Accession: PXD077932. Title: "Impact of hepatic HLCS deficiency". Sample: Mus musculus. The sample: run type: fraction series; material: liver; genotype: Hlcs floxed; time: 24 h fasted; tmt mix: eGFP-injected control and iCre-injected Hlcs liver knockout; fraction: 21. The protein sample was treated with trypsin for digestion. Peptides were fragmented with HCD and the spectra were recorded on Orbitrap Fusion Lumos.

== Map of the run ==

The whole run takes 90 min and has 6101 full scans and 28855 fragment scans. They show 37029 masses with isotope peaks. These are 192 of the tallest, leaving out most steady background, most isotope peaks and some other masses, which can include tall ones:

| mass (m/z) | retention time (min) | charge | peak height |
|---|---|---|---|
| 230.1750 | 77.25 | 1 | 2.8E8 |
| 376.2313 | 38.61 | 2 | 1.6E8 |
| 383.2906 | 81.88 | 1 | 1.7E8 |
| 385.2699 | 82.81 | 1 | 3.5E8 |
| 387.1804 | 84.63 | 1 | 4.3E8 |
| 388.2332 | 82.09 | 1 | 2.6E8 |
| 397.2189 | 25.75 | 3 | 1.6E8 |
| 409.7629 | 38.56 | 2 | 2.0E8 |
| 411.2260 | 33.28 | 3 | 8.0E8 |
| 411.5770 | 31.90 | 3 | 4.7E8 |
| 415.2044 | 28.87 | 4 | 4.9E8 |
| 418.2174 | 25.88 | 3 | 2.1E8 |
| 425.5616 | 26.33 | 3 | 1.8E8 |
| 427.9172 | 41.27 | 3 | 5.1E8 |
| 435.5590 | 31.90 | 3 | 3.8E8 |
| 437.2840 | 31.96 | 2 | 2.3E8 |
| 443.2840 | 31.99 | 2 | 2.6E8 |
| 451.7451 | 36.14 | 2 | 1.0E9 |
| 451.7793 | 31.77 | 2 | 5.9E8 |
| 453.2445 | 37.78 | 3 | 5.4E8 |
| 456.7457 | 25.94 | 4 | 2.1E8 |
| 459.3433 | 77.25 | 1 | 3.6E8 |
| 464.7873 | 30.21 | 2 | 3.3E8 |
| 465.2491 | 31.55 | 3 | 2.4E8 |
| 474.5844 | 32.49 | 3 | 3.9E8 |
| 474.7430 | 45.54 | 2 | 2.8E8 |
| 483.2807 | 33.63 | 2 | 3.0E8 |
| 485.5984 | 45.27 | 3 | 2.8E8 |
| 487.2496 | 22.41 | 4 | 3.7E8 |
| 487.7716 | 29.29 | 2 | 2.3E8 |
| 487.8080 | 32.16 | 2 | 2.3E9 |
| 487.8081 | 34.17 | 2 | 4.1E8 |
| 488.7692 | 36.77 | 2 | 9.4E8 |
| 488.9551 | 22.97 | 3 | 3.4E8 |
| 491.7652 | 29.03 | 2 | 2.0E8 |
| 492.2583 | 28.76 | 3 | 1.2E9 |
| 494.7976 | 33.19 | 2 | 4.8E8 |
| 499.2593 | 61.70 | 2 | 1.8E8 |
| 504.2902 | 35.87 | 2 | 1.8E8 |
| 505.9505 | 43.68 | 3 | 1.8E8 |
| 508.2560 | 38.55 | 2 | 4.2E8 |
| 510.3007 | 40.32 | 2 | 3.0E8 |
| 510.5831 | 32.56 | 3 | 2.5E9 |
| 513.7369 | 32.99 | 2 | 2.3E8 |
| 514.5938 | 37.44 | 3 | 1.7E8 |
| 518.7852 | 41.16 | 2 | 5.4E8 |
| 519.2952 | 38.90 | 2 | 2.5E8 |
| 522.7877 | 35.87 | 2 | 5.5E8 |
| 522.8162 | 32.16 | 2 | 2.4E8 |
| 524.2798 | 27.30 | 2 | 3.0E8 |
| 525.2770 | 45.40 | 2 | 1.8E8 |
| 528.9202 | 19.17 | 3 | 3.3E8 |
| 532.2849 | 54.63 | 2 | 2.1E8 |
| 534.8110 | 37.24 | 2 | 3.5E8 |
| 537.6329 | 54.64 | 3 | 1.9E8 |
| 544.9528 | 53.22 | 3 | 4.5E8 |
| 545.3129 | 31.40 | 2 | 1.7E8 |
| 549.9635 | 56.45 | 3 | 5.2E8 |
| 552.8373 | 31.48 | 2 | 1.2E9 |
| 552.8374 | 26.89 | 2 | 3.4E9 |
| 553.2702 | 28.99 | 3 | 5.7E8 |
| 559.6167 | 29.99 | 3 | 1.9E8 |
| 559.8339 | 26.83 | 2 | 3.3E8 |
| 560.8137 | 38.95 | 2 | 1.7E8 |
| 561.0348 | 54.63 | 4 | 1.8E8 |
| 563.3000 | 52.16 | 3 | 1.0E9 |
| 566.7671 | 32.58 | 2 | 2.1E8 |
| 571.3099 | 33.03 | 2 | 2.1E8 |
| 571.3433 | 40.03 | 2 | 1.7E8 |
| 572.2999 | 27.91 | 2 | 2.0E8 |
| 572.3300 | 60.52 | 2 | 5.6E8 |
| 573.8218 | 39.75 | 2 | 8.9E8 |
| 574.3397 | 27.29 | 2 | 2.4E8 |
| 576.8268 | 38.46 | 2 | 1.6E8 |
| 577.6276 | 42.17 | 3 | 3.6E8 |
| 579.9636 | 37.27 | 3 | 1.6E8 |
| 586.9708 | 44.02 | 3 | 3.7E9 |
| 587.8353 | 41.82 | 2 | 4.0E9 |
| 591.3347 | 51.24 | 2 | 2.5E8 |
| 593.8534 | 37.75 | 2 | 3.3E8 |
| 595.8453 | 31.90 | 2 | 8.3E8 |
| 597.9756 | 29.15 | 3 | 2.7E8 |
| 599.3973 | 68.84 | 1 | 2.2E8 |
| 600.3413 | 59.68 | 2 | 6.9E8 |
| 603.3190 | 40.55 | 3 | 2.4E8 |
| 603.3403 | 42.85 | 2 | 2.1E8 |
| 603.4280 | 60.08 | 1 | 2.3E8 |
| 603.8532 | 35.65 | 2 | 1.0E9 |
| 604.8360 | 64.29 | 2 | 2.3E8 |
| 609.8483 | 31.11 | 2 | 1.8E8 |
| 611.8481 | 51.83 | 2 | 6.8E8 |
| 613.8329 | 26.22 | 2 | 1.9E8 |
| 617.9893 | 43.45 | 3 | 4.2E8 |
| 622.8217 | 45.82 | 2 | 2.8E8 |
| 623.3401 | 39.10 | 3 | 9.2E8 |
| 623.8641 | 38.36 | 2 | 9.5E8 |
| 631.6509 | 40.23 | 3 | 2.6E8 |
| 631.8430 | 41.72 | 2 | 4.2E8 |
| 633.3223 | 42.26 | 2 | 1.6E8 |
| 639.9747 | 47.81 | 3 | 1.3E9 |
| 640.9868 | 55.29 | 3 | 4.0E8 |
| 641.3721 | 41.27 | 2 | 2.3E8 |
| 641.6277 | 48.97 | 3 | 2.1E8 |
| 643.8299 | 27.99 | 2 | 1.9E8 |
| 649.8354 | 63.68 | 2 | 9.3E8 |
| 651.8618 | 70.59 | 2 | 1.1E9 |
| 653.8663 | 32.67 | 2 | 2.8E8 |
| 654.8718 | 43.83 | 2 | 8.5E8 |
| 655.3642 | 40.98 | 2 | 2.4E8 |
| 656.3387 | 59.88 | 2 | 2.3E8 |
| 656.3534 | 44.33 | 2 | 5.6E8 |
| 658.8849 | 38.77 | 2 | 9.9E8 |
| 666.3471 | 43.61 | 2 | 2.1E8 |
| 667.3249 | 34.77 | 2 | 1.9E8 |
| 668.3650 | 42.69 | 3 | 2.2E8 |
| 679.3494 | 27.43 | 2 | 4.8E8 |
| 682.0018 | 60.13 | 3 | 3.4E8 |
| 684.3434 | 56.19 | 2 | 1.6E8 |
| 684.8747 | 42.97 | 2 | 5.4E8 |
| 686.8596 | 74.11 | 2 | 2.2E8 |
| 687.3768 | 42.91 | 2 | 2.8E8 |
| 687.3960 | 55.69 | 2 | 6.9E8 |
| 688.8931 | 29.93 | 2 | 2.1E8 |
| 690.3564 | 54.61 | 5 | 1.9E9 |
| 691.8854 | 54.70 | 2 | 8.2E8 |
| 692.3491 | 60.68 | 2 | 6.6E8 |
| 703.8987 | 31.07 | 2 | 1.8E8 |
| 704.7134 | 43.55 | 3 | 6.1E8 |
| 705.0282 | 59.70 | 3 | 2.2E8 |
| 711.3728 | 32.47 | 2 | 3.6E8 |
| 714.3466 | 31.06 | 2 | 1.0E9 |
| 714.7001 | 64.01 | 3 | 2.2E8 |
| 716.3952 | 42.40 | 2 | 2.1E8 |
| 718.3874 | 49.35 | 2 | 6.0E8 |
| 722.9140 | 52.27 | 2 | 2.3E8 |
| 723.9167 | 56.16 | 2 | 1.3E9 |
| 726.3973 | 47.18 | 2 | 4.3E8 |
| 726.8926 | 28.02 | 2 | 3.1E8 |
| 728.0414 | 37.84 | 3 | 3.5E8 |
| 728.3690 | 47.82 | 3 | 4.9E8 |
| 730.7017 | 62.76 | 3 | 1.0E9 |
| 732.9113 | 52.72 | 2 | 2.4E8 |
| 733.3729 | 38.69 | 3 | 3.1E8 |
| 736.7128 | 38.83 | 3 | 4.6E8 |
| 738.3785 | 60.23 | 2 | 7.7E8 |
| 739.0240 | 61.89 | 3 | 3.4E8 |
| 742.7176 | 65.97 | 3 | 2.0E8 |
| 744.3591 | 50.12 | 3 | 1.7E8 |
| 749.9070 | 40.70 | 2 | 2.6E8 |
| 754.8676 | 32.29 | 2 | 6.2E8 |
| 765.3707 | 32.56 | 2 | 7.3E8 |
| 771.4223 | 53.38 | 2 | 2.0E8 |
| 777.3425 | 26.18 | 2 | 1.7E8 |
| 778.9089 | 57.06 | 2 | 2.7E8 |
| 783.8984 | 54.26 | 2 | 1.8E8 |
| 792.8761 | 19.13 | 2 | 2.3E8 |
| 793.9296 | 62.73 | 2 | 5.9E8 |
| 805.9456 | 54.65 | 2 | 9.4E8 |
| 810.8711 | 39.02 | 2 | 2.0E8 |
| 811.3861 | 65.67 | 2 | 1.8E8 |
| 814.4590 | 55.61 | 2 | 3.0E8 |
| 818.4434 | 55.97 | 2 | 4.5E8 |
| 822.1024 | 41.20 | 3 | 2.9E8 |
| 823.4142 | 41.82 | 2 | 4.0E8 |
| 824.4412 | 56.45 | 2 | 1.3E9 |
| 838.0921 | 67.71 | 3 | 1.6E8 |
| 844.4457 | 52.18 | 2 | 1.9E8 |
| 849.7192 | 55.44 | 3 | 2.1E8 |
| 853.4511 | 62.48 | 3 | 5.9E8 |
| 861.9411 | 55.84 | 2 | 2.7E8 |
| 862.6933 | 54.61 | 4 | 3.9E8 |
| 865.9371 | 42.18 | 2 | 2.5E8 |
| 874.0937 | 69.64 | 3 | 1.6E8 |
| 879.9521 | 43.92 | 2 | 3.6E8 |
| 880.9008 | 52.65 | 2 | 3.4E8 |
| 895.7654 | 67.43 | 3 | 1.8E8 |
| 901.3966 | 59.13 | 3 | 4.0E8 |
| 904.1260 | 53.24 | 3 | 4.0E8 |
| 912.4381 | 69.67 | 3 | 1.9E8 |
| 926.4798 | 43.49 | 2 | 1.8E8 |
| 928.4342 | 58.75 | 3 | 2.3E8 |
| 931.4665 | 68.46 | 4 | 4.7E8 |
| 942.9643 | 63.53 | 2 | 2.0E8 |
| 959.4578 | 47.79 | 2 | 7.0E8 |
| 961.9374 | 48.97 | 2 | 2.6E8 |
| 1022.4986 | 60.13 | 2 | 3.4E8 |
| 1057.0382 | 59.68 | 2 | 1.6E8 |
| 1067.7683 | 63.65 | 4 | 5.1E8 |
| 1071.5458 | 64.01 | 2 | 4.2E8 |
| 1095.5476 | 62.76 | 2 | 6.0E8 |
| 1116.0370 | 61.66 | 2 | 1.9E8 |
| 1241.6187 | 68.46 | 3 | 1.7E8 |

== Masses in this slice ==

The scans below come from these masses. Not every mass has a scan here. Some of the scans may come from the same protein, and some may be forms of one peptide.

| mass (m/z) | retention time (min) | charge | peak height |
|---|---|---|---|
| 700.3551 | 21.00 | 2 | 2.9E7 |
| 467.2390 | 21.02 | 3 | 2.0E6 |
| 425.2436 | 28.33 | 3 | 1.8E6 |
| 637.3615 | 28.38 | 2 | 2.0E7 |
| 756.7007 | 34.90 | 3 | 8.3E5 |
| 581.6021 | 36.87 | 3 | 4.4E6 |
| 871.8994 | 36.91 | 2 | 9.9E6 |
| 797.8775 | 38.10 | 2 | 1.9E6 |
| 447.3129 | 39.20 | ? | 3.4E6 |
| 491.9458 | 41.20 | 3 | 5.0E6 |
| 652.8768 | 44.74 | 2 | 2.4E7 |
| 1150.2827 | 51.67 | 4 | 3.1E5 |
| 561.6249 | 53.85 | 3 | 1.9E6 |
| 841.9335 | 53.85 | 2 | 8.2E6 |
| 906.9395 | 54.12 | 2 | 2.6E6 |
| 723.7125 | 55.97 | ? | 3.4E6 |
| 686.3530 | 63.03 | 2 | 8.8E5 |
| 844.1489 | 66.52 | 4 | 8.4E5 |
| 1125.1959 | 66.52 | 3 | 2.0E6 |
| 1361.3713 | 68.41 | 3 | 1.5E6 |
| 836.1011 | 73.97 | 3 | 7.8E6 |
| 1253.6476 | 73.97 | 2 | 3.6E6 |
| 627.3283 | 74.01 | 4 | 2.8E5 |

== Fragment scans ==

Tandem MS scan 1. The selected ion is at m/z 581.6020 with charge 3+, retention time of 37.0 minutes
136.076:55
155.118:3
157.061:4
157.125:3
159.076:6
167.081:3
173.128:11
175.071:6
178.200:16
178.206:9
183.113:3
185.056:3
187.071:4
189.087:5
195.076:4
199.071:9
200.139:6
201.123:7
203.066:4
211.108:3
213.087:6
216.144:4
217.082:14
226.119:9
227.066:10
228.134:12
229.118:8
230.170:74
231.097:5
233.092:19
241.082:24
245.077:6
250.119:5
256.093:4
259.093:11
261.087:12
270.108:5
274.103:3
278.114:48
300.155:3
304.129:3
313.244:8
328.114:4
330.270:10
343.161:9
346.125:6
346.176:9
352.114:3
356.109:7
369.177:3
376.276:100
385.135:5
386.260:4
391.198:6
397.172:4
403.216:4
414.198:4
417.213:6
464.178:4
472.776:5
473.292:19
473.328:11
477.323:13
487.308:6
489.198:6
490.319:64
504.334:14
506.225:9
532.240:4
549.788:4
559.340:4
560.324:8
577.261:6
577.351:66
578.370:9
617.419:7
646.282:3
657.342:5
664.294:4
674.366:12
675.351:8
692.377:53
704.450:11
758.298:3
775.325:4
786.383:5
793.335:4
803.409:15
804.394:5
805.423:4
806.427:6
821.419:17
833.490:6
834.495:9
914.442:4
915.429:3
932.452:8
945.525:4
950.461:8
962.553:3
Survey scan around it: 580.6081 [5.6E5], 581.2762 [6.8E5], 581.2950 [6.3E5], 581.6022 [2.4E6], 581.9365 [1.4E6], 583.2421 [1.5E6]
Peak labels:
- 376.28: y(1)
- 490.32: y(2)
- 577.35: y(3)
- 692.38: y(4)
- 821.42: y(5)
- 950.46: y(6)
- 278.11: b(2)
- 391.20: b(3)
- 506.23: b(4)
- 577.26: b(5)
- 664.29: b(6)
- 793.34: b(7)
- 473.29: y(2)-NH3
- 559.34: y(3)-H2O
- 560.32: y(3)-NH3
- 674.37: y(4)-H2O
- 675.35: y(4)-NH3
- 803.41: y(5)-H2O
- 804.39: y(5)-NH3
- 932.45: y(6)-H2O
- 261.09: b(2)-NH3
- 489.20: b(4)-NH3
- 646.28: b(6)-H2O
- 775.33: b(7)-H2O
- 250.12: a(2)
- 159.08: int(AS)
- 175.07: int(DS-CO)
- 185.06: int(DS-H2O)
- 187.07: int(DA)
- 189.09: int(SE-CO)
- 199.07: int(SE-H2O)
- 200.14: int(NL-CO)
- 201.12: int(LD-CO)
- 203.07: int(DS)
- 217.08: int(SE)
- 227.07: int(ED-H2O)
- 228.13: int(NL)
- 229.12: int(LD)
- 231.10: int(EE-CO)
- 241.08: int(EE-H2O)
- 245.08: int(ED)
- 256.09: int(DAS-H2O)
- 259.09: int(EE)
- 274.10: int(DAS)
- 300.16: int(LDA)
- 328.11: int(SEE-H2O)
- 343.16: int(NLD)
- 346.13: int(SEE)
- 414.20: int(NLDA)
- 136.08: imm(Y)
- 230.17: whole tag
Likeliest peptide: YNLDASEEEDSNK[+229.1629]
Confidence in the match: confident, 99%
Could also be: none

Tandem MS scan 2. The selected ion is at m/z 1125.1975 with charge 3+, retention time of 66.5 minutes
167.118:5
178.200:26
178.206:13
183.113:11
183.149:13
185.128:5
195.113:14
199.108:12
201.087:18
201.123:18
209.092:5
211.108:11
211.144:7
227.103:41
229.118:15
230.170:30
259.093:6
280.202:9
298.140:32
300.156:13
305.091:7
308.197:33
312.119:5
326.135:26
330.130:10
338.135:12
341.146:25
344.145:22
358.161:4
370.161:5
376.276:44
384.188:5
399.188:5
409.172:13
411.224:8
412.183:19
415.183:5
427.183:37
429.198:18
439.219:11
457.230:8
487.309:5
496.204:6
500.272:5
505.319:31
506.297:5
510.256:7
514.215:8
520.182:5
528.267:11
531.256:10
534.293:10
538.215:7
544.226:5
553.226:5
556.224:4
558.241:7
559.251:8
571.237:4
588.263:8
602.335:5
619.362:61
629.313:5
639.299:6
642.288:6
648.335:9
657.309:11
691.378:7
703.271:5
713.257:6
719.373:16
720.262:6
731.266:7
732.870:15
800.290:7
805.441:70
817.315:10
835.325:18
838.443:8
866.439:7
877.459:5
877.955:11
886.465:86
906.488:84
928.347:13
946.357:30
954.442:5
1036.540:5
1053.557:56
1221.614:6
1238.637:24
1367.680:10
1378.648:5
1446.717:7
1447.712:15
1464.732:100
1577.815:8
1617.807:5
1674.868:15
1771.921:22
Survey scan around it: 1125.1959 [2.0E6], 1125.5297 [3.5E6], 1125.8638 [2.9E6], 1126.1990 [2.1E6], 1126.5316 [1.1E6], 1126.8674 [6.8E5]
Peak labels:
- 376.28: y(1)
- 505.32: y(2)
- 619.36: y(3)
- 805.44: y(4)
- 906.49: y(5)
- 1053.56: y(6)
- 1238.64: y(8)
- 1367.68: y(9)
- 1464.73: y(10)
- 732.87: y(10) 2+
- 1577.82: y(11)
- 1674.87: y(12)
- 1771.92: y(13)
- 886.47: y(13) 2+
- 229.12: b(2)
- 344.15: b(3)
- 457.23: b(4)
- 528.27: b(5)
- 657.31: b(6)
- 954.44: b(9)
- 487.31: y(2)-H2O
- 602.34: y(3)-NH3
- 1221.61: y(8)-NH3
- 1446.72: y(10)-H2O
- 1447.71: y(10)-NH3
- 877.46: y(13)-H2O 2+
- 877.96: y(13)-NH3 2+
- 211.11: b(2)-H2O
- 326.14: b(3)-H2O
- 439.22: b(4)-H2O
- 510.26: b(5)-H2O
- 639.30: b(6)-H2O
- 201.12: a(2)
- 500.27: a(5)
- 629.31: a(6)
- 167.12: int(PP-CO)
- 183.15: int(PL-CO)
- 185.13: int(LA)
- 195.11: int(PP)
- 199.11: int(EP-CO)
- 201.09: int(AE)
- 209.09: int(EP-H2O)
- 211.14: int(PL)
- 227.10: int(EP)
- 298.14: int(AEP)
- 300.16: int(DLA)
- 305.09: int(SGC[+57.0215])
- 308.20: int(PPL)
- 312.12: int(EAE-H2O)
- 330.13: int(EAE)
- 341.15: int(PEN)
- 411.22: int(LAEP)
- 412.18: int(PENA)
- 427.18: int(AEPE)
- 429.20: int(DLAE)
- 514.22: int(PEAES)
- 534.29: int(PPLPE)
- 559.25: int(PENAF)
- 571.24: int(PEAESG)
- 648.34: int(PPLPEN)
- 230.17: whole tag
Likeliest peptide: EVDLAEPEAESGC[+57.0215]SQPPLPENAFTWNEK[+229.1629]
Confidence in the match: confident, 99%
Could also be: none

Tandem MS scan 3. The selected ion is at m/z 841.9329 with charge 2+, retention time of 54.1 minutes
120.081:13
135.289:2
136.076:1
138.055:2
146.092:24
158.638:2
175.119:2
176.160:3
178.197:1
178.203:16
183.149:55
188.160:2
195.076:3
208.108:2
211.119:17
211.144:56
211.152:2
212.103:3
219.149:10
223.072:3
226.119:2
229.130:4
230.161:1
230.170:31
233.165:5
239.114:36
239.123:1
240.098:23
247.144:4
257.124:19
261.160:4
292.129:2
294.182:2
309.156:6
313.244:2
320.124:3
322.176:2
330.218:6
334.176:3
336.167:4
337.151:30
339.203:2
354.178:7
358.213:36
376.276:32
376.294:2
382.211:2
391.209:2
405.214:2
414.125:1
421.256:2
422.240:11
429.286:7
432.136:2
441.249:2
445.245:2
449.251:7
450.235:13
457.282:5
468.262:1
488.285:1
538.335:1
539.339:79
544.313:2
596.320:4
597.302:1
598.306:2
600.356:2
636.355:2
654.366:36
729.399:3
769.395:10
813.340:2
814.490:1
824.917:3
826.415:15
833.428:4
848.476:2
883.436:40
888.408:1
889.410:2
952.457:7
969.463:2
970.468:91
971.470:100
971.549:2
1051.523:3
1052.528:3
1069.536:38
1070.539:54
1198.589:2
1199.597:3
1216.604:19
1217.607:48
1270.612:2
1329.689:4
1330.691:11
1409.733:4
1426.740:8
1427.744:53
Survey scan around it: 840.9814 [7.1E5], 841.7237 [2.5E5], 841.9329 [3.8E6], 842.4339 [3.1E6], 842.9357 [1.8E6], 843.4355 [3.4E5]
Peak labels:
- 376.28: y(1)
- 539.34: y(2)
- 654.37: y(3)
- 769.40: y(4)
- 826.42: y(5)
- 883.44: y(6)
- 970.47: y(7)
- 1069.54: y(8)
- 1216.60: y(9)
- 1329.69: y(10)
- 1426.74: y(11)
- 257.12: b(2)
- 354.18: b(3)
- 636.36: y(3)-H2O
- 952.46: y(7)-H2O
- 1051.52: y(8)-H2O
- 1198.59: y(9)-H2O
- 239.11: b(2)-H2O
- 240.10: b(2)-NH3
- 336.17: b(3)-H2O
- 337.15: b(3)-NH3
- 449.25: b(4)-H2O
- 450.24: b(4)-NH3
- 596.32: b(5)-H2O
- 597.30: b(5)-NH3
- 229.13: a(2)
- 833.43: parent-NH3 2+
- 183.15: int(PL-CO)
- 211.14: int(PL)
- 219.15: int(FV-CO)
- 226.12: int(QP)
- 233.17: int(LF-CO)
- 247.14: int(FV)
- 261.16: int(LF)
- 334.18: int(FVS)
- 339.20: int(QPL)
- 358.21: int(PLF)
- 457.28: int(PLFV)
- 544.31: int(PLFVS)
- 120.08: imm(F)
- 136.08: imm(Y)
- 230.17: whole tag
- 971.47: y(7) isotope
- 1052.53: y(8)-H2O isotope
Likeliest peptide: QQPLFVSGGDDYK[+229.1629]
Confidence in the match: confident, 99%
Could also be: none

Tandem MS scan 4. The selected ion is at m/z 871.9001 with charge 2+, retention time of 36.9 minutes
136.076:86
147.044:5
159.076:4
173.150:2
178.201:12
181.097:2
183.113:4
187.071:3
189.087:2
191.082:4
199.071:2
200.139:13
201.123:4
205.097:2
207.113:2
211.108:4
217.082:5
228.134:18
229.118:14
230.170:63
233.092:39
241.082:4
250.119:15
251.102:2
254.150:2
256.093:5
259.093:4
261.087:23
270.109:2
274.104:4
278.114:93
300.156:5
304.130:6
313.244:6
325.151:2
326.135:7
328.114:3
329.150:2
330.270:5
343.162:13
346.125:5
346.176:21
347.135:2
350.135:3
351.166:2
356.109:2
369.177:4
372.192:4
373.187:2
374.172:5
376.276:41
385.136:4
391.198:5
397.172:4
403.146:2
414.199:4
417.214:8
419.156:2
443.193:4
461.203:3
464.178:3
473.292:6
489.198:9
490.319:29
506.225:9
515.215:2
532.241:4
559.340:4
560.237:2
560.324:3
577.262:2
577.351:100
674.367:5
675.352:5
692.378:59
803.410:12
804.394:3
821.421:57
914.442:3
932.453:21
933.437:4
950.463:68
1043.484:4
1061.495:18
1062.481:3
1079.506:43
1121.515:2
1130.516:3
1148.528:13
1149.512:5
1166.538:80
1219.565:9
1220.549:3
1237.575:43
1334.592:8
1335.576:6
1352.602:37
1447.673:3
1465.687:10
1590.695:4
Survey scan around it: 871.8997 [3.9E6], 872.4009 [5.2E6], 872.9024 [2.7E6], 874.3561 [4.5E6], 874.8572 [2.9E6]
Same neutral mass as scan 1, in a different charge state and at about the same time. Shared peaks include that scan's b(4), b(5), y(1), y(2), y(3), y(4), y(5) and y(6).
Peak labels:
- 376.28: y(1)
- 490.32: y(2)
- 577.35: y(3)
- 692.38: y(4)
- 821.42: y(5)
- 950.46: y(6)
- 1079.51: y(7)
- 1166.54: y(8)
- 1237.58: y(9)
- 1352.60: y(10)
- 1465.69: y(11)
- 278.11: b(2)
- 391.20: b(3)
- 506.23: b(4)
- 577.26: b(5)
- 473.29: y(2)-NH3
- 559.34: y(3)-H2O
- 560.32: y(3)-NH3
- 674.37: y(4)-H2O
- 675.35: y(4)-NH3
- 803.41: y(5)-H2O
- 804.39: y(5)-NH3
- 932.45: y(6)-H2O
- 933.44: y(6)-NH3
- 1061.50: y(7)-H2O
- 1062.48: y(7)-NH3
- 1148.53: y(8)-H2O
- 1149.51: y(8)-NH3
- 1219.57: y(9)-H2O
- 1220.55: y(9)-NH3
- 1334.59: y(10)-H2O
- 1335.58: y(10)-NH3
- 1447.67: y(11)-H2O
- 261.09: b(2)-NH3
- 373.19: b(3)-H2O
- 374.17: b(3)-NH3
- 489.20: b(4)-NH3
- 560.24: b(5)-NH3
- 250.12: a(2)
- 159.08: int(AS)
- 187.07: int(DA)
- 189.09: int(SE-CO)
- 199.07: int(SE-H2O)
- 200.14: int(NL-CO)
- 201.12: int(LD-CO)
- 217.08: int(SE)
- 228.13: int(NL)
- 229.12: int(LD)
- 241.08: int(EE-H2O)
- 256.09: int(DAS-H2O)
- 259.09: int(EE)
- 274.10: int(DAS)
- 300.16: int(LDA)
- 328.11: int(SEE-H2O)
- 343.16: int(NLD)
- 346.13: int(SEE)
- 403.15: int(DASE)
- 414.20: int(NLDA)
- 136.08: imm(Y)
- 230.17: whole tag
Likeliest peptide: YNLDASEEEDSNK[+229.1629]
Confidence in the match: confident, 99%
Could also be: none

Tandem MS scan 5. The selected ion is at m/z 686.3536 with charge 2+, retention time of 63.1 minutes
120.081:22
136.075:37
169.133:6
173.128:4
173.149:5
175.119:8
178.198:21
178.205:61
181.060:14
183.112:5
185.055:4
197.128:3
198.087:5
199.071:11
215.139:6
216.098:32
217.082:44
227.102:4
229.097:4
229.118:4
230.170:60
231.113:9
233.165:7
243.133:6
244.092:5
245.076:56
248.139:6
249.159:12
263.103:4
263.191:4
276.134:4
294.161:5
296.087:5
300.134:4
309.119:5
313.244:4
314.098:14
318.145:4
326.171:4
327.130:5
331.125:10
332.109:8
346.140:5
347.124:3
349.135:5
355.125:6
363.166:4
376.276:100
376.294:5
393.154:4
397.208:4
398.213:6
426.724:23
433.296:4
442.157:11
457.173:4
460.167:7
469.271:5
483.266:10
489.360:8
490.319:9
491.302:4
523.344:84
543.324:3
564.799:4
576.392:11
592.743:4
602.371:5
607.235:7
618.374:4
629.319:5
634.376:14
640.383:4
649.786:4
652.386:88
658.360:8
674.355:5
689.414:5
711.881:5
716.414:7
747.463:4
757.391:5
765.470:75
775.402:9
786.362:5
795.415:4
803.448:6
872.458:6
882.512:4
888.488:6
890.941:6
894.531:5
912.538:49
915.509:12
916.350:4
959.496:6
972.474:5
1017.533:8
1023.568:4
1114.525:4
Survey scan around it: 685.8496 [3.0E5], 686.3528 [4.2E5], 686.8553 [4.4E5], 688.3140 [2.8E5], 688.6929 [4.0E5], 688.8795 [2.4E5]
Peak labels:
- 376.28: y(1)
- 523.34: y(2)
- 652.39: y(3)
- 765.47: y(4)
- 912.54: y(5)
- 245.08: b(2)
- 332.11: b(3)
- 460.17: b(4)
- 607.24: b(5)
- 634.38: y(3)-H2O
- 747.46: y(4)-H2O
- 894.53: y(5)-H2O
- 1023.57: y(6)-NH3
- 314.10: b(3)-H2O
- 442.16: b(4)-H2O
- 217.08: a(2)
- 198.09: int(SQ-H2O)
- 215.14: int(LE-CO)
- 216.10: int(SQ)
- 243.13: int(LE)
- 248.14: int(QF-CO)
- 276.13: int(QF)
- 363.17: int(SQF)
- 120.08: imm(F)
- 230.17: whole tag
Likeliest peptide: DESQFLEFK[+229.1629]
Confidence in the match: confident, 99%
Could also be: none

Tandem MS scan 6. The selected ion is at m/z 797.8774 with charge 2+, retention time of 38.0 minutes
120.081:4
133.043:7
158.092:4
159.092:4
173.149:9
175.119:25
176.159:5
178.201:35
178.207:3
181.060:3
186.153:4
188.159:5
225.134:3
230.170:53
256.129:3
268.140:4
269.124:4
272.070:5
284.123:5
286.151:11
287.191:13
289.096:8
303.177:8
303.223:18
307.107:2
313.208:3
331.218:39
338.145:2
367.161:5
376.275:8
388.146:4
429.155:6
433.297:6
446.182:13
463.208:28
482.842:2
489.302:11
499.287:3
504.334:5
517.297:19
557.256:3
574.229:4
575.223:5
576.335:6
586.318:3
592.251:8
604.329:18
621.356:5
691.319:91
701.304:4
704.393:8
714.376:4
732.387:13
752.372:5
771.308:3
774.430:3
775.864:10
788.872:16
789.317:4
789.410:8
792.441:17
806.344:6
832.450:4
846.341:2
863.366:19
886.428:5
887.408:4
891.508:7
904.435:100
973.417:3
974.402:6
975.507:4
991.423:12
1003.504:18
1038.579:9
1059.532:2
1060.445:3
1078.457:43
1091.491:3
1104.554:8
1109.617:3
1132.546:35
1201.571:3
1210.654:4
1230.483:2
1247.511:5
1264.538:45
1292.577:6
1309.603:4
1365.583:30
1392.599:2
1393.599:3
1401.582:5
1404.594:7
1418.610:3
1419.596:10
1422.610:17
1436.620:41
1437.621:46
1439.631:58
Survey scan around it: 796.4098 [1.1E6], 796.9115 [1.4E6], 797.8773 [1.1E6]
Peak labels:
- 175.12: y(1)
- 303.18: y(2)
- 463.21: y(3)
- 592.25: y(4)
- 691.32: y(5)
- 806.34: y(6)
- 863.37: y(7)
- 991.42: y(8)
- 1078.46: y(9)
- 1264.54: y(10)
- 331.22: b(1)
- 517.30: b(2)
- 604.33: b(3)
- 732.39: b(4)
- 789.41: b(5)
- 904.44: b(6)
- 1003.50: b(7)
- 1132.55: b(8)
- 1292.58: b(9)
- 158.09: y(1)-NH3
- 286.15: y(2)-NH3
- 446.18: y(3)-NH3
- 575.22: y(4)-NH3
- 789.32: y(6)-NH3
- 846.34: y(7)-NH3
- 973.42: y(8)-H2O
- 974.40: y(8)-NH3
- 1060.45: y(9)-H2O
- 1247.51: y(10)-NH3
- 499.29: b(2)-H2O
- 586.32: b(3)-H2O
- 714.38: b(4)-H2O
- 886.43: b(6)-H2O
- 887.41: b(6)-NH3
- 303.22: a(1)
- 489.30: a(2)
- 576.34: a(3)
- 704.39: a(4)
- 975.51: a(7)
- 1104.55: a(8)
- 788.87: parent-H2O 2+
- 289.10: int(C[+57.0215]Q)
- 388.15: int(SQGD)
- 133.04: imm(C(cam))
- 159.09: imm(W)
- 230.17: whole tag
Likeliest peptide: [+229.1629]-TWSQGDVEC[+57.0215]QR
Confidence in the match: confident, 99%
Could also be: none

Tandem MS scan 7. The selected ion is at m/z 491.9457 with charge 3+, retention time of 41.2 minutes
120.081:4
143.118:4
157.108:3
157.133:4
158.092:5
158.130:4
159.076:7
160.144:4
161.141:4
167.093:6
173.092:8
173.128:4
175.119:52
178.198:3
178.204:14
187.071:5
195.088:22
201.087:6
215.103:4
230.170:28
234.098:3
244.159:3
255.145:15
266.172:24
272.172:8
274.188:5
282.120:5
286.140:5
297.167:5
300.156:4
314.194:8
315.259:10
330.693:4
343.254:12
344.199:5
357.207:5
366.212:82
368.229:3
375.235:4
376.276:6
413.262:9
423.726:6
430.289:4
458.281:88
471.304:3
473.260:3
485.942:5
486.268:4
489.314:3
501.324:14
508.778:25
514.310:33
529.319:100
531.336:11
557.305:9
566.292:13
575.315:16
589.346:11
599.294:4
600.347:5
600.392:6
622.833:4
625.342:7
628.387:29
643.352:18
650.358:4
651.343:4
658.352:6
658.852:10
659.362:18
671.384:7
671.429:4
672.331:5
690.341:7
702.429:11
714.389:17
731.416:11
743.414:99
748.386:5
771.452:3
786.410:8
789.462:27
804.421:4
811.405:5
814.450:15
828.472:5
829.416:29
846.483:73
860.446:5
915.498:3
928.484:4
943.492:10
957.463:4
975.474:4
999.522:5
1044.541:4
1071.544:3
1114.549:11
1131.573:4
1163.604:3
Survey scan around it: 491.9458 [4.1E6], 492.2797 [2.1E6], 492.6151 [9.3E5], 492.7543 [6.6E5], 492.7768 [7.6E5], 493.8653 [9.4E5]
Peak labels:
- 175.12: y(1)
- 430.29: y(3)
- 531.34: y(4)
- 266.17: y(4) 2+
- 330.69: y(5) 2+
- 731.42: y(6)
- 366.21: y(6) 2+
- 423.73: y(7) 2+
- 473.26: y(8) 2+
- 508.78: y(9) 2+
- 1131.57: y(10)
- 566.29: y(10) 2+
- 343.25: b(1)
- 458.28: b(2)
- 529.32: b(3)
- 628.39: b(4)
- 743.41: b(5)
- 814.45: b(6)
- 943.49: b(7)
- 1044.54: b(8)
- 650.36: b(10) 2+
- 157.11: y(1)-H2O
- 158.09: y(1)-NH3
- 314.19: y(2)-NH3
- 413.26: y(3)-NH3
- 514.31: y(4)-NH3
- 643.35: y(5)-NH3
- 714.39: y(6)-NH3
- 357.21: y(6)-H2O 2+
- 829.42: y(7)-NH3
- 928.48: y(8)-NH3
- 999.52: y(9)-NH3
- 1114.55: y(10)-NH3
- 315.26: a(1)
- 501.32: a(3)
- 600.39: a(4)
- 915.50: a(7)
- 485.94: parent-H2O 3+
- 486.27: parent-NH3 3+
- 159.08: int(DA-CO)
- 173.09: int(AE-CO)
- 187.07: int(DA)
- 201.09: int(AE)
- 215.10: int(VD)
- 286.14: int(DAV)
- 230.17: whole tag
Likeliest peptide: [+229.1629]-IDAVDAETVRR
Confidence in the match: confident, 99%
Could also be: none

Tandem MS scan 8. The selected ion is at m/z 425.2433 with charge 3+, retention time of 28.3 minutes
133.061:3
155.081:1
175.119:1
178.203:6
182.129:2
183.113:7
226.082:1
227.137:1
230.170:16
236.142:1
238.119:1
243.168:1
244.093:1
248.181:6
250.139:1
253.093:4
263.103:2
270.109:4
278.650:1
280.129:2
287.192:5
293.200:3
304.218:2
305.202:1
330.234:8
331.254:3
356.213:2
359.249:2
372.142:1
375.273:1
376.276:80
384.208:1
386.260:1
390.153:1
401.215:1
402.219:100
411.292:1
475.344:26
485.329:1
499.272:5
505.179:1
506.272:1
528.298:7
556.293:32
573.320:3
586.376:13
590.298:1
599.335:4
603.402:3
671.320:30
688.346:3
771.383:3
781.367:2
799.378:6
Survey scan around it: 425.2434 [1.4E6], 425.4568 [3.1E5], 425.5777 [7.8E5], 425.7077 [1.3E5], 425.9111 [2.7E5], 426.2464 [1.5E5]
Peak labels:
- 376.28: y(1)
- 475.34: y(2)
- 603.40: y(3)
- 287.19: b(1)
- 402.22: b(2)
- 499.27: b(3)
- 556.29: b(4)
- 671.32: b(5)
- 799.38: b(6)
- 359.25: y(1)-NH3
- 586.38: y(3)-NH3
- 384.21: b(2)-H2O
- 781.37: b(6)-H2O
- 528.30: a(4)
- 771.38: a(6)
- 155.08: int(PG)
- 244.09: int(DQ)
- 270.11: int(DPG)
- 230.17: whole tag
Likeliest peptide: [+229.1629]-GDPGDQVK[+229.1629]
Confidence in the match: confident, 99%
Could also be: none

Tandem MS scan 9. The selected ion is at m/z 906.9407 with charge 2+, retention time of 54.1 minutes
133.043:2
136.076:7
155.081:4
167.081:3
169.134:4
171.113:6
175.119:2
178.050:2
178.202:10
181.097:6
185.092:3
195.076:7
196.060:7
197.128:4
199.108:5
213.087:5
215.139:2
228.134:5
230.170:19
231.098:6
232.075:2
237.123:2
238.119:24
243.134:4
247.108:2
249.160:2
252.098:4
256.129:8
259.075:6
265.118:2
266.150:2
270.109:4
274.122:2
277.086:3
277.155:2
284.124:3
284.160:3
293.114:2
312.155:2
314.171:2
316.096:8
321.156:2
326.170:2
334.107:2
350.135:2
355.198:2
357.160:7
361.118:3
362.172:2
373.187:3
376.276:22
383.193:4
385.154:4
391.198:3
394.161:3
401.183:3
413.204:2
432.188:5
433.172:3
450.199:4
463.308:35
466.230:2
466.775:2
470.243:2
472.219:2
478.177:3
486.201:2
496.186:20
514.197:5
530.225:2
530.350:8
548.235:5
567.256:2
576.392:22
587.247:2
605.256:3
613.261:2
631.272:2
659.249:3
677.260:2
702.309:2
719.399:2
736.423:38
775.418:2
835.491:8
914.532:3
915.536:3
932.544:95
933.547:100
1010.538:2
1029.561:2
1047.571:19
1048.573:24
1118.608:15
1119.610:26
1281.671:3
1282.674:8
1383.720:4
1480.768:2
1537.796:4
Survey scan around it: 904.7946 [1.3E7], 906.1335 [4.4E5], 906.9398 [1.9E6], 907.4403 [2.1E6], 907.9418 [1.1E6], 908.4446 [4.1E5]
Peak labels: no assignments
Likeliest peptide: not identified

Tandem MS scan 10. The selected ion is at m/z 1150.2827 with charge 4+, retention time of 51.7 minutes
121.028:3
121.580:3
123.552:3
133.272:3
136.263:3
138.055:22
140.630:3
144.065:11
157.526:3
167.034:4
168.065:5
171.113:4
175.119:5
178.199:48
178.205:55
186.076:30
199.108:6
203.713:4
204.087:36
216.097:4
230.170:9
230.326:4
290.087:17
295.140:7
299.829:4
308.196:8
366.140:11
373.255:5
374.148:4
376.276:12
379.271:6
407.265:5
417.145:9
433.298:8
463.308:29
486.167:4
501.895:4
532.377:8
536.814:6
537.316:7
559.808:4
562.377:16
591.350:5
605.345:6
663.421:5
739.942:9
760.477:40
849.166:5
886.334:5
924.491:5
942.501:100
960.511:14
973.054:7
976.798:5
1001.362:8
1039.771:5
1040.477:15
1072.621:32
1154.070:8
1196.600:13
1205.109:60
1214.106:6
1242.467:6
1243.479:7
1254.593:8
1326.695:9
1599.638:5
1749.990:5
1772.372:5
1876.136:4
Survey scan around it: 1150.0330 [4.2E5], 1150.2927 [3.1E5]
Peak labels: no assignments
Likeliest peptide: no confident match

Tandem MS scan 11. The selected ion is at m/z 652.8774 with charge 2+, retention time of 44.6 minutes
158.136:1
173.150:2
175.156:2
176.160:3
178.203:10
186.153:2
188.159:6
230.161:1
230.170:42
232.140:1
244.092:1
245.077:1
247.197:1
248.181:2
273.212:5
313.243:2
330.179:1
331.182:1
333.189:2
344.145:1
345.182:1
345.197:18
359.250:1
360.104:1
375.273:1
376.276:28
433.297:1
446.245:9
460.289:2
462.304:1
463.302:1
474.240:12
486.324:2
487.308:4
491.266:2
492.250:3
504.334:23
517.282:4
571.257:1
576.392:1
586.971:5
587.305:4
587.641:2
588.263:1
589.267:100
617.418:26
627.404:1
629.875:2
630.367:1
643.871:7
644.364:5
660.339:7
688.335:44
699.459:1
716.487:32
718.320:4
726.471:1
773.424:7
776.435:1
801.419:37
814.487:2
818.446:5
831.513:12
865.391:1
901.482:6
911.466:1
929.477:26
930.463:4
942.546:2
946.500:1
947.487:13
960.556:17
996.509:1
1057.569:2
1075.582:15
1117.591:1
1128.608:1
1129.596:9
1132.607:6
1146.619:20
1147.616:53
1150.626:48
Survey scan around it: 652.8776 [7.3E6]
Peak labels:
- 376.28: y(1)
- 504.33: y(2)
- 617.42: y(3)
- 716.49: y(4)
- 831.51: y(5)
- 960.56: y(6)
- 345.20: b(1)
- 474.24: b(2)
- 589.27: b(3)
- 688.34: b(4)
- 801.42: b(5)
- 929.48: b(6)
- 359.25: y(1)-NH3
- 486.32: y(2)-H2O
- 487.31: y(2)-NH3
- 699.46: y(4)-NH3
- 814.49: y(5)-NH3
- 942.55: y(6)-H2O
- 571.26: b(3)-H2O
- 911.47: b(6)-H2O
- 446.25: a(2)
- 660.34: a(4)
- 773.42: a(5)
- 901.48: a(6)
- 643.87: parent-H2O 2+
- 644.36: parent-NH3 2+
- 245.08: int(ED)
- 344.15: int(EDV)
- 230.17: whole tag
Likeliest peptide: [+229.1629]-DEDVLQK[+229.1629]
Confidence in the match: confident, 99%
Could also be: none

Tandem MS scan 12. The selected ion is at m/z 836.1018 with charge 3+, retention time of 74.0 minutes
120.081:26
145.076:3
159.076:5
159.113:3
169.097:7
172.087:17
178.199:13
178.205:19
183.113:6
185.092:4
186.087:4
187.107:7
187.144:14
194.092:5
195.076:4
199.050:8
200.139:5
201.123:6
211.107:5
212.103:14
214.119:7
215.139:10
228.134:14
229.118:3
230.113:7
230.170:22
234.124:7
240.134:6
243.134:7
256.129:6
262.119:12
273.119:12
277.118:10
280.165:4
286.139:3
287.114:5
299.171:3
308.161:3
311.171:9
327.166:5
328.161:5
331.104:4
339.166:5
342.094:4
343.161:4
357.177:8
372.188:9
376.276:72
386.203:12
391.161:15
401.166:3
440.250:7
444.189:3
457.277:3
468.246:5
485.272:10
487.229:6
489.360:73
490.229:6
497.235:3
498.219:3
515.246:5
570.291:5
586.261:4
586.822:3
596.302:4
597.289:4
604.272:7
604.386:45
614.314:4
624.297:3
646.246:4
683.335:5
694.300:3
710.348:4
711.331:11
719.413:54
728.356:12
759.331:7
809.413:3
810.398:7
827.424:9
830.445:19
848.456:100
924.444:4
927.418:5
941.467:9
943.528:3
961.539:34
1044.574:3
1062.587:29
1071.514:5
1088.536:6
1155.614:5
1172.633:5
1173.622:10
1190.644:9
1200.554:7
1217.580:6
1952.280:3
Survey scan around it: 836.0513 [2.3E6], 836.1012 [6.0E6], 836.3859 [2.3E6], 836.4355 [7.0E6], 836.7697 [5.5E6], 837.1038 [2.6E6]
Peak labels:
- 376.28: y(1)
- 489.36: y(2)
- 604.39: y(3)
- 719.41: y(4)
- 848.46: y(5)
- 961.54: y(6)
- 1062.59: y(7)
- 1190.64: y(8)
- 187.11: b(2)
- 372.19: b(4)
- 485.27: b(5)
- 614.31: b(6)
- 728.36: b(7)
- 827.42: b(8)
- 941.47: b(9)
- 1088.54: b(10)
- 1217.58: b(11)
- 830.45: y(5)-H2O
- 943.53: y(6)-H2O
- 1044.57: y(7)-H2O
- 1172.63: y(8)-H2O
- 1173.62: y(8)-NH3
- 586.82: y(8)-H2O 2+
- 169.10: b(2)-H2O
- 240.13: b(3)-H2O
- 468.25: b(5)-NH3
- 596.30: b(6)-H2O
- 597.29: b(6)-NH3
- 710.35: b(7)-H2O
- 711.33: b(7)-NH3
- 809.41: b(8)-H2O
- 810.40: b(8)-NH3
- 924.44: b(9)-NH3
- 1071.51: b(10)-NH3
- 1200.55: b(11)-NH3
- 159.11: a(2)
- 457.28: a(5)
- 159.08: int(SA)
- 186.09: int(AN)
- 187.14: int(TI-CO)
- 200.14: int(NL-CO)
- 201.12: int(EV-CO)
- 211.11: int(EV-H2O)
- 212.10: int(QT-H2O)
- 214.12: int(NV)
- 215.14: int(TI)
- 228.13: int(NL)
- 229.12: int(EV)
- 230.11: int(QT)
- 234.12: int(NF-CO)
- 243.13: int(LE)
- 262.12: int(NF)
- 273.12: int(SAN)
- 277.12: int(FE)
- 299.17: int(ANL)
- 328.16: int(NVN)
- 339.17: int(NLE-H2O)
- 343.16: int(ENV)
- 357.18: int(NLE)
- 386.20: int(SANL)
- 391.16: int(NFE)
- 490.23: int(VNFE)
- 120.08: imm(F)
- 230.17: whole tag
Likeliest peptide: VSANLENVNFEVQTIEDDLK[+229.1629]
Confidence in the match: confident, 99%
Could also be: none

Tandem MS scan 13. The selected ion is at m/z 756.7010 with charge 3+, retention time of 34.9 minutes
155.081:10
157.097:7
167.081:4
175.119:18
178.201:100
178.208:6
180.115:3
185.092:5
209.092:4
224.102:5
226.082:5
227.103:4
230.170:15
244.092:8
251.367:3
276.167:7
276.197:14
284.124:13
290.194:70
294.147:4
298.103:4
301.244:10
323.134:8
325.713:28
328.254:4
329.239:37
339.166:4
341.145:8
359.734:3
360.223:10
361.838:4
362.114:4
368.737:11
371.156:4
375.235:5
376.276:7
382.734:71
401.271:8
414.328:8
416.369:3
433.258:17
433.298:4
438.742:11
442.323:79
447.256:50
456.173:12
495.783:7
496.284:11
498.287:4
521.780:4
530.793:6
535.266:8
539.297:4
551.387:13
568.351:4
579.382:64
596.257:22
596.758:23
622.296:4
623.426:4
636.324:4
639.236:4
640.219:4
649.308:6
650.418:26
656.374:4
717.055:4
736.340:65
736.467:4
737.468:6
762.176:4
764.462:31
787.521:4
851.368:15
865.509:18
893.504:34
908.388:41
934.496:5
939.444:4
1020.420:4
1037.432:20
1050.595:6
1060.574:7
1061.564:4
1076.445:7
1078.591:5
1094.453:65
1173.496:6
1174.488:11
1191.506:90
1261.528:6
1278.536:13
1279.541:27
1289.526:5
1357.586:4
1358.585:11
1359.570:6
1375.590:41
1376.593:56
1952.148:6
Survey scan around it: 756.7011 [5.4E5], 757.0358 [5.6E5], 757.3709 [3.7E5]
Peak labels:
- 175.12: y(1)
- 276.17: y(2)
- 375.24: y(3)
- 535.27: y(4)
- 649.31: y(5)
- 736.34: y(6)
- 851.37: y(7)
- 908.39: y(8)
- 1037.43: y(9)
- 1094.45: y(10)
- 1191.51: y(11)
- 596.26: y(11) 2+
- 1278.54: y(12)
- 1375.59: y(13)
- 329.24: b(1)
- 442.32: b(2)
- 579.38: b(3)
- 290.19: b(3) 2+
- 650.42: b(4)
- 325.71: b(4) 2+
- 764.46: b(5)
- 382.73: b(5) 2+
- 893.50: b(6)
- 447.26: b(6) 2+
- 495.78: b(7) 2+
- 539.30: b(8) 2+
- 1076.45: y(10)-H2O
- 1173.50: y(11)-H2O
- 1174.49: y(11)-NH3
- 1357.59: y(13)-H2O
- 438.74: b(6)-NH3 2+
- 301.24: a(1)
- 414.33: a(2)
- 551.39: a(3)
- 736.47: a(5)
- 865.51: a(6)
- 155.08: int(PG)
- 157.10: int(PS-CO)
- 167.08: int(PS-H2O)
- 185.09: int(PS)
- 209.09: int(EP-H2O)
- 226.08: int(NE-H2O)
- 227.10: int(EP)
- 244.09: int(NE)
- 284.12: int(PGE)
- 323.13: int(NEP-H2O)
- 339.17: int(PSPG)
- 341.15: int(NEP)
- 362.11: int(SNC[+57.0215])
- 371.16: int(SPGE)
- 456.17: int(PGEGD)
- 230.17: whole tag
- 596.76: y(11) 2+ isotope
- 1376.59: y(13) isotope
Likeliest peptide: [+229.1629]-VLHANEPSPGEGDSNC[+57.0215]VTR
Confidence in the match: confident, 99%
Could also be: none

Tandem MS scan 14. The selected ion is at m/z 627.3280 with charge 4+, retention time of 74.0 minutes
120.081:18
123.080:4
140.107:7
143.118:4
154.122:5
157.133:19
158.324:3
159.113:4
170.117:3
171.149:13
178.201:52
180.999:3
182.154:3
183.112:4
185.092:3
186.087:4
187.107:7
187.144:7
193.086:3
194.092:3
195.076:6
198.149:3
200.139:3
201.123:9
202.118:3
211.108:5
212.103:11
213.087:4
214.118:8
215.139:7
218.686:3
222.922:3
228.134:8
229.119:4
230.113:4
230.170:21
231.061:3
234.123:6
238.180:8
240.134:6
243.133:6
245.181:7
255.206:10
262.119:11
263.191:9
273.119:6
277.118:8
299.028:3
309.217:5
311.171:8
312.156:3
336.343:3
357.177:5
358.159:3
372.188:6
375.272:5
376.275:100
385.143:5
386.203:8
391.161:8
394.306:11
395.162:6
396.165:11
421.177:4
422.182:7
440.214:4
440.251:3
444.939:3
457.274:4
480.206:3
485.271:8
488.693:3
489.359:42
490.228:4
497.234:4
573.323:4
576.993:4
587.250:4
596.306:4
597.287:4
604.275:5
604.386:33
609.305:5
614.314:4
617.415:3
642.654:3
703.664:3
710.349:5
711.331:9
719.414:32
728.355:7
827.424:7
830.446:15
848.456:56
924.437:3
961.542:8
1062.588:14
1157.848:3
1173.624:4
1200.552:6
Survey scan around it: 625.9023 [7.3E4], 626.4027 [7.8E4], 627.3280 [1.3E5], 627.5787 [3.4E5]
Same neutral mass as scan 12, in a different charge state and at about the same time. Shared peaks include scan 12's b(8), y(1), y(2), y(3), y(4), y(5), y(6) and y(7).
Peak labels:
- 376.28: y(1)
- 489.36: y(2)
- 245.18: y(2) 2+
- 604.39: y(3)
- 719.41: y(4)
- 848.46: y(5)
- 961.54: y(6)
- 1062.59: y(7)
- 187.11: b(2)
- 372.19: b(4)
- 485.27: b(5)
- 614.31: b(6)
- 728.36: b(7)
- 827.42: b(8)
- 830.45: y(5)-H2O
- 1173.62: y(8)-NH3
- 240.13: b(3)-H2O
- 596.31: b(6)-H2O
- 597.29: b(6)-NH3
- 710.35: b(7)-H2O
- 711.33: b(7)-NH3
- 924.44: b(9)-NH3
- 1200.55: b(11)-NH3
- 159.11: a(2)
- 457.27: a(5)
- 186.09: int(AN)
- 187.14: int(TI-CO)
- 200.14: int(NL-CO)
- 201.12: int(EV-CO)
- 202.12: int(QT-CO)
- 211.11: int(EV-H2O)
- 212.10: int(QT-H2O)
- 214.12: int(NV)
- 215.14: int(TI)
- 228.13: int(NL)
- 229.12: int(EV)
- 230.11: int(QT)
- 231.06: int(DD)
- 234.12: int(NF-CO)
- 243.13: int(LE)
- 262.12: int(NF)
- 273.12: int(SAN)
- 277.12: int(FE)
- 357.18: int(NLE)
- 358.16: int(IED)
- 386.20: int(SANL)
- 391.16: int(NFE)
- 490.23: int(VNFE)
- 120.08: imm(F)
- 230.17: whole tag
Likeliest peptide: VSANLENVNFEVQTIEDDLK[+229.1629]
Confidence in the match: confident, 99%
Could also be: none

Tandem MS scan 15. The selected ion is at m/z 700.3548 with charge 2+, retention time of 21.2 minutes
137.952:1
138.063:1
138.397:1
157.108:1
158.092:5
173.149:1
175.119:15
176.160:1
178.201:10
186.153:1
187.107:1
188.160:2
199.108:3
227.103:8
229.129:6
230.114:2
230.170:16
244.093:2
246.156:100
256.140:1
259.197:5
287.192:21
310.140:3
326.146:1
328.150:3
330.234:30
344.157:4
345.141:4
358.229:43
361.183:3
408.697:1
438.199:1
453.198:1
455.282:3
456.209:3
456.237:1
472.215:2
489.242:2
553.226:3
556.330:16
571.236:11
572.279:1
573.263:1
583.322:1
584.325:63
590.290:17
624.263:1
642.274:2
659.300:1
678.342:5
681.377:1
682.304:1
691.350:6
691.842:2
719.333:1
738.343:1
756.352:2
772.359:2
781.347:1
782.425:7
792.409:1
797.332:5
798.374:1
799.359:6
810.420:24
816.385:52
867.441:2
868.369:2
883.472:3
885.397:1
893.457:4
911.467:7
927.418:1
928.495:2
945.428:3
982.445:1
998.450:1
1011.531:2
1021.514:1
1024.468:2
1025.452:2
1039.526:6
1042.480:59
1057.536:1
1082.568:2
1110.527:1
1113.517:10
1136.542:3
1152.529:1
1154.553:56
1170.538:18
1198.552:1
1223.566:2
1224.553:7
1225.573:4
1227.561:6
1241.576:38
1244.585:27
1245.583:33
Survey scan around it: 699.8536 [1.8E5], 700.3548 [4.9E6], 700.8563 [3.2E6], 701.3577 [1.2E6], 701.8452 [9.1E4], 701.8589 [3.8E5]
Peak labels:
- 175.12: y(1)
- 246.16: y(2)
- 361.18: y(3)
- 489.24: y(4)
- 590.29: y(5)
- 719.33: y(6)
- 816.39: y(7)
- 408.70: y(7) 2+
- 945.43: y(8)
- 1042.48: y(9)
- 1113.52: y(10)
- 287.19: b(1)
- 358.23: b(2)
- 455.28: b(3)
- 584.33: b(4)
- 681.38: b(5)
- 810.42: b(6)
- 911.47: b(7)
- 1039.53: b(8)
- 1154.55: b(9)
- 157.11: y(1)-H2O
- 158.09: y(1)-NH3
- 229.13: y(2)-NH3
- 344.16: y(3)-NH3
- 472.22: y(4)-NH3
- 572.28: y(5)-H2O
- 573.26: y(5)-NH3
- 798.37: y(7)-H2O
- 799.36: y(7)-NH3
- 927.42: y(8)-H2O
- 1024.47: y(9)-H2O
- 1025.45: y(9)-NH3
- 792.41: b(6)-H2O
- 893.46: b(7)-H2O
- 1021.51: b(8)-H2O
- 1136.54: b(9)-H2O
- 259.20: a(1)
- 330.23: a(2)
- 556.33: a(4)
- 782.43: a(6)
- 883.47: a(7)
- 1011.53: a(8)
- 691.35: parent-H2O 2+
- 691.84: parent-NH3 2+
- 199.11: int(PE-CO)
- 227.10: int(PE)
- 230.11: int(TQ)
- 244.09: int(QD)
- 310.14: int(PET-H2O)
- 328.15: int(PET)
- 345.14: int(TQD)
- 453.20: int(PEPE)
- 456.21: int(PETQ)
- 571.24: int(PETQD)
- 642.27: int(PETQDA)
- 682.30: int(PEPETQ)
- 230.17: whole tag
Likeliest peptide: [+229.1629]-GAPEPETQDAR
Confidence in the match: confident, 99%
Could also be: none

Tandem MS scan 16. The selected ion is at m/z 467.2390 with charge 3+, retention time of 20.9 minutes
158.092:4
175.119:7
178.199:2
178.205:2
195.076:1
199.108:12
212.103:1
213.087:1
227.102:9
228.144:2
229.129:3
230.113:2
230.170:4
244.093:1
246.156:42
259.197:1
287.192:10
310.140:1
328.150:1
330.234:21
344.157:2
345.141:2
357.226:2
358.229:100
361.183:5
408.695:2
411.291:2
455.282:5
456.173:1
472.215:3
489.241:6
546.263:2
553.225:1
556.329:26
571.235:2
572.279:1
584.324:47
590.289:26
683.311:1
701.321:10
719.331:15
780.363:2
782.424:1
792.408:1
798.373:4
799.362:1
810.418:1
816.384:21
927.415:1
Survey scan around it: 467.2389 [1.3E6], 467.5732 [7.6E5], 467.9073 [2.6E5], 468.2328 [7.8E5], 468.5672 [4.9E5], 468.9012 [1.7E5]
The same neutral mass as scan 15, in a different charge state and at about the same time. Recurring here: scan 15's y(1), y(2), y(3), y(4), y(5), y(6), y(7) and y(7) 2+.
Peak labels:
- 175.12: y(1)
- 246.16: y(2)
- 361.18: y(3)
- 489.24: y(4)
- 590.29: y(5)
- 719.33: y(6)
- 816.38: y(7)
- 408.70: y(7) 2+
- 287.19: b(1)
- 358.23: b(2)
- 455.28: b(3)
- 584.32: b(4)
- 810.42: b(6)
- 158.09: y(1)-NH3
- 228.14: y(2)-H2O
- 229.13: y(2)-NH3
- 344.16: y(3)-NH3
- 472.22: y(4)-NH3
- 572.28: y(5)-H2O
- 701.32: y(6)-H2O
- 798.37: y(7)-H2O
- 799.36: y(7)-NH3
- 927.42: y(8)-H2O
- 792.41: b(6)-H2O
- 259.20: a(1)
- 330.23: a(2)
- 556.33: a(4)
- 782.42: a(6)
- 199.11: int(PE-CO)
- 212.10: int(TQ-H2O)
- 227.10: int(PE)
- 230.11: int(TQ)
- 244.09: int(QD)
- 310.14: int(PET-H2O)
- 328.15: int(PET)
- 345.14: int(TQD)
- 571.24: int(PETQD)
- 230.17: whole tag
Likeliest peptide: [+229.1629]-GAPEPETQDAR
Confidence in the match: confident, 99%
Could also be: none

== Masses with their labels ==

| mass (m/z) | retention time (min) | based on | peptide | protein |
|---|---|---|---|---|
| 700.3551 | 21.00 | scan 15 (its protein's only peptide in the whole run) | [+229.1629]-GAPEPETQDAR | Sirt5 (rests on one peptide) |
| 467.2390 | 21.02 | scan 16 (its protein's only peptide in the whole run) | [+229.1629]-GAPEPETQDAR | Sirt5 (rests on one peptide) |
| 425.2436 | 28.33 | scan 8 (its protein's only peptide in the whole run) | [+229.1629]-GDPGDQVK[+229.1629] | FAM120A (rests on one peptide) |
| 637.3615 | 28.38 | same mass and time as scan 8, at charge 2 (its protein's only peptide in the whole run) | [+229.1629]-GDPGDQVK[+229.1629] | FAM120A (rests on one peptide) |
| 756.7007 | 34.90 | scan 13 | [+229.1629]-VLHANEPSPGEGDSNC[+57.0215]VTR | Cp |
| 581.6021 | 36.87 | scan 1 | YNLDASEEEDSNK[+229.1629] | Zranb2 |
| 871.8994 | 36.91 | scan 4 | YNLDASEEEDSNK[+229.1629] | Zranb2 |
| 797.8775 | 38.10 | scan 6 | [+229.1629]-TWSQGDVEC[+57.0215]QR | C6 |
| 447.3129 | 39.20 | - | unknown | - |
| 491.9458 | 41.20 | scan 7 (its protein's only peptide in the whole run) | [+229.1629]-IDAVDAETVRR | Pmpcb (rests on one peptide) |
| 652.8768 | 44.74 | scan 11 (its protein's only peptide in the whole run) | [+229.1629]-DEDVLQK[+229.1629] | Tecr (rests on one peptide) |
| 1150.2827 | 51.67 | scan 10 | unknown | - |
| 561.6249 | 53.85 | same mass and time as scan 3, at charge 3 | QQPLFVSGGDDYK[+229.1629] | Copa |
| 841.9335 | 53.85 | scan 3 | QQPLFVSGGDDYK[+229.1629] | Copa |
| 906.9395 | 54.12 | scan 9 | unknown | - |
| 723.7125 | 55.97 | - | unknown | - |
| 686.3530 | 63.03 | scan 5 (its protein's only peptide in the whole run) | DESQFLEFK[+229.1629] | Samd9l (rests on one peptide) |
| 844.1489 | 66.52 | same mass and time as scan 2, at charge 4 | EVDLAEPEAESGC[+57.0215]SQPPLPENAFTWNEK[+229.1629] | C6 |
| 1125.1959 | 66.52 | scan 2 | EVDLAEPEAESGC[+57.0215]SQPPLPENAFTWNEK[+229.1629] | C6 |
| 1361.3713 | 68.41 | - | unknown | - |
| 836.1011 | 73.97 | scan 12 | VSANLENVNFEVQTIEDDLK[+229.1629] | C6 |
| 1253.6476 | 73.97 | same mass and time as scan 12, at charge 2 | VSANLENVNFEVQTIEDDLK[+229.1629] | C6 |
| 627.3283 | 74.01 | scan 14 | VSANLENVNFEVQTIEDDLK[+229.1629] | C6 |

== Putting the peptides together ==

- Scans 2, 6, 12 and 14: 3 peptides of Complement component C6 (C6, E9Q6D8). These scans cover residues 232-251, 632-659 and 691-701 of its 934 residues.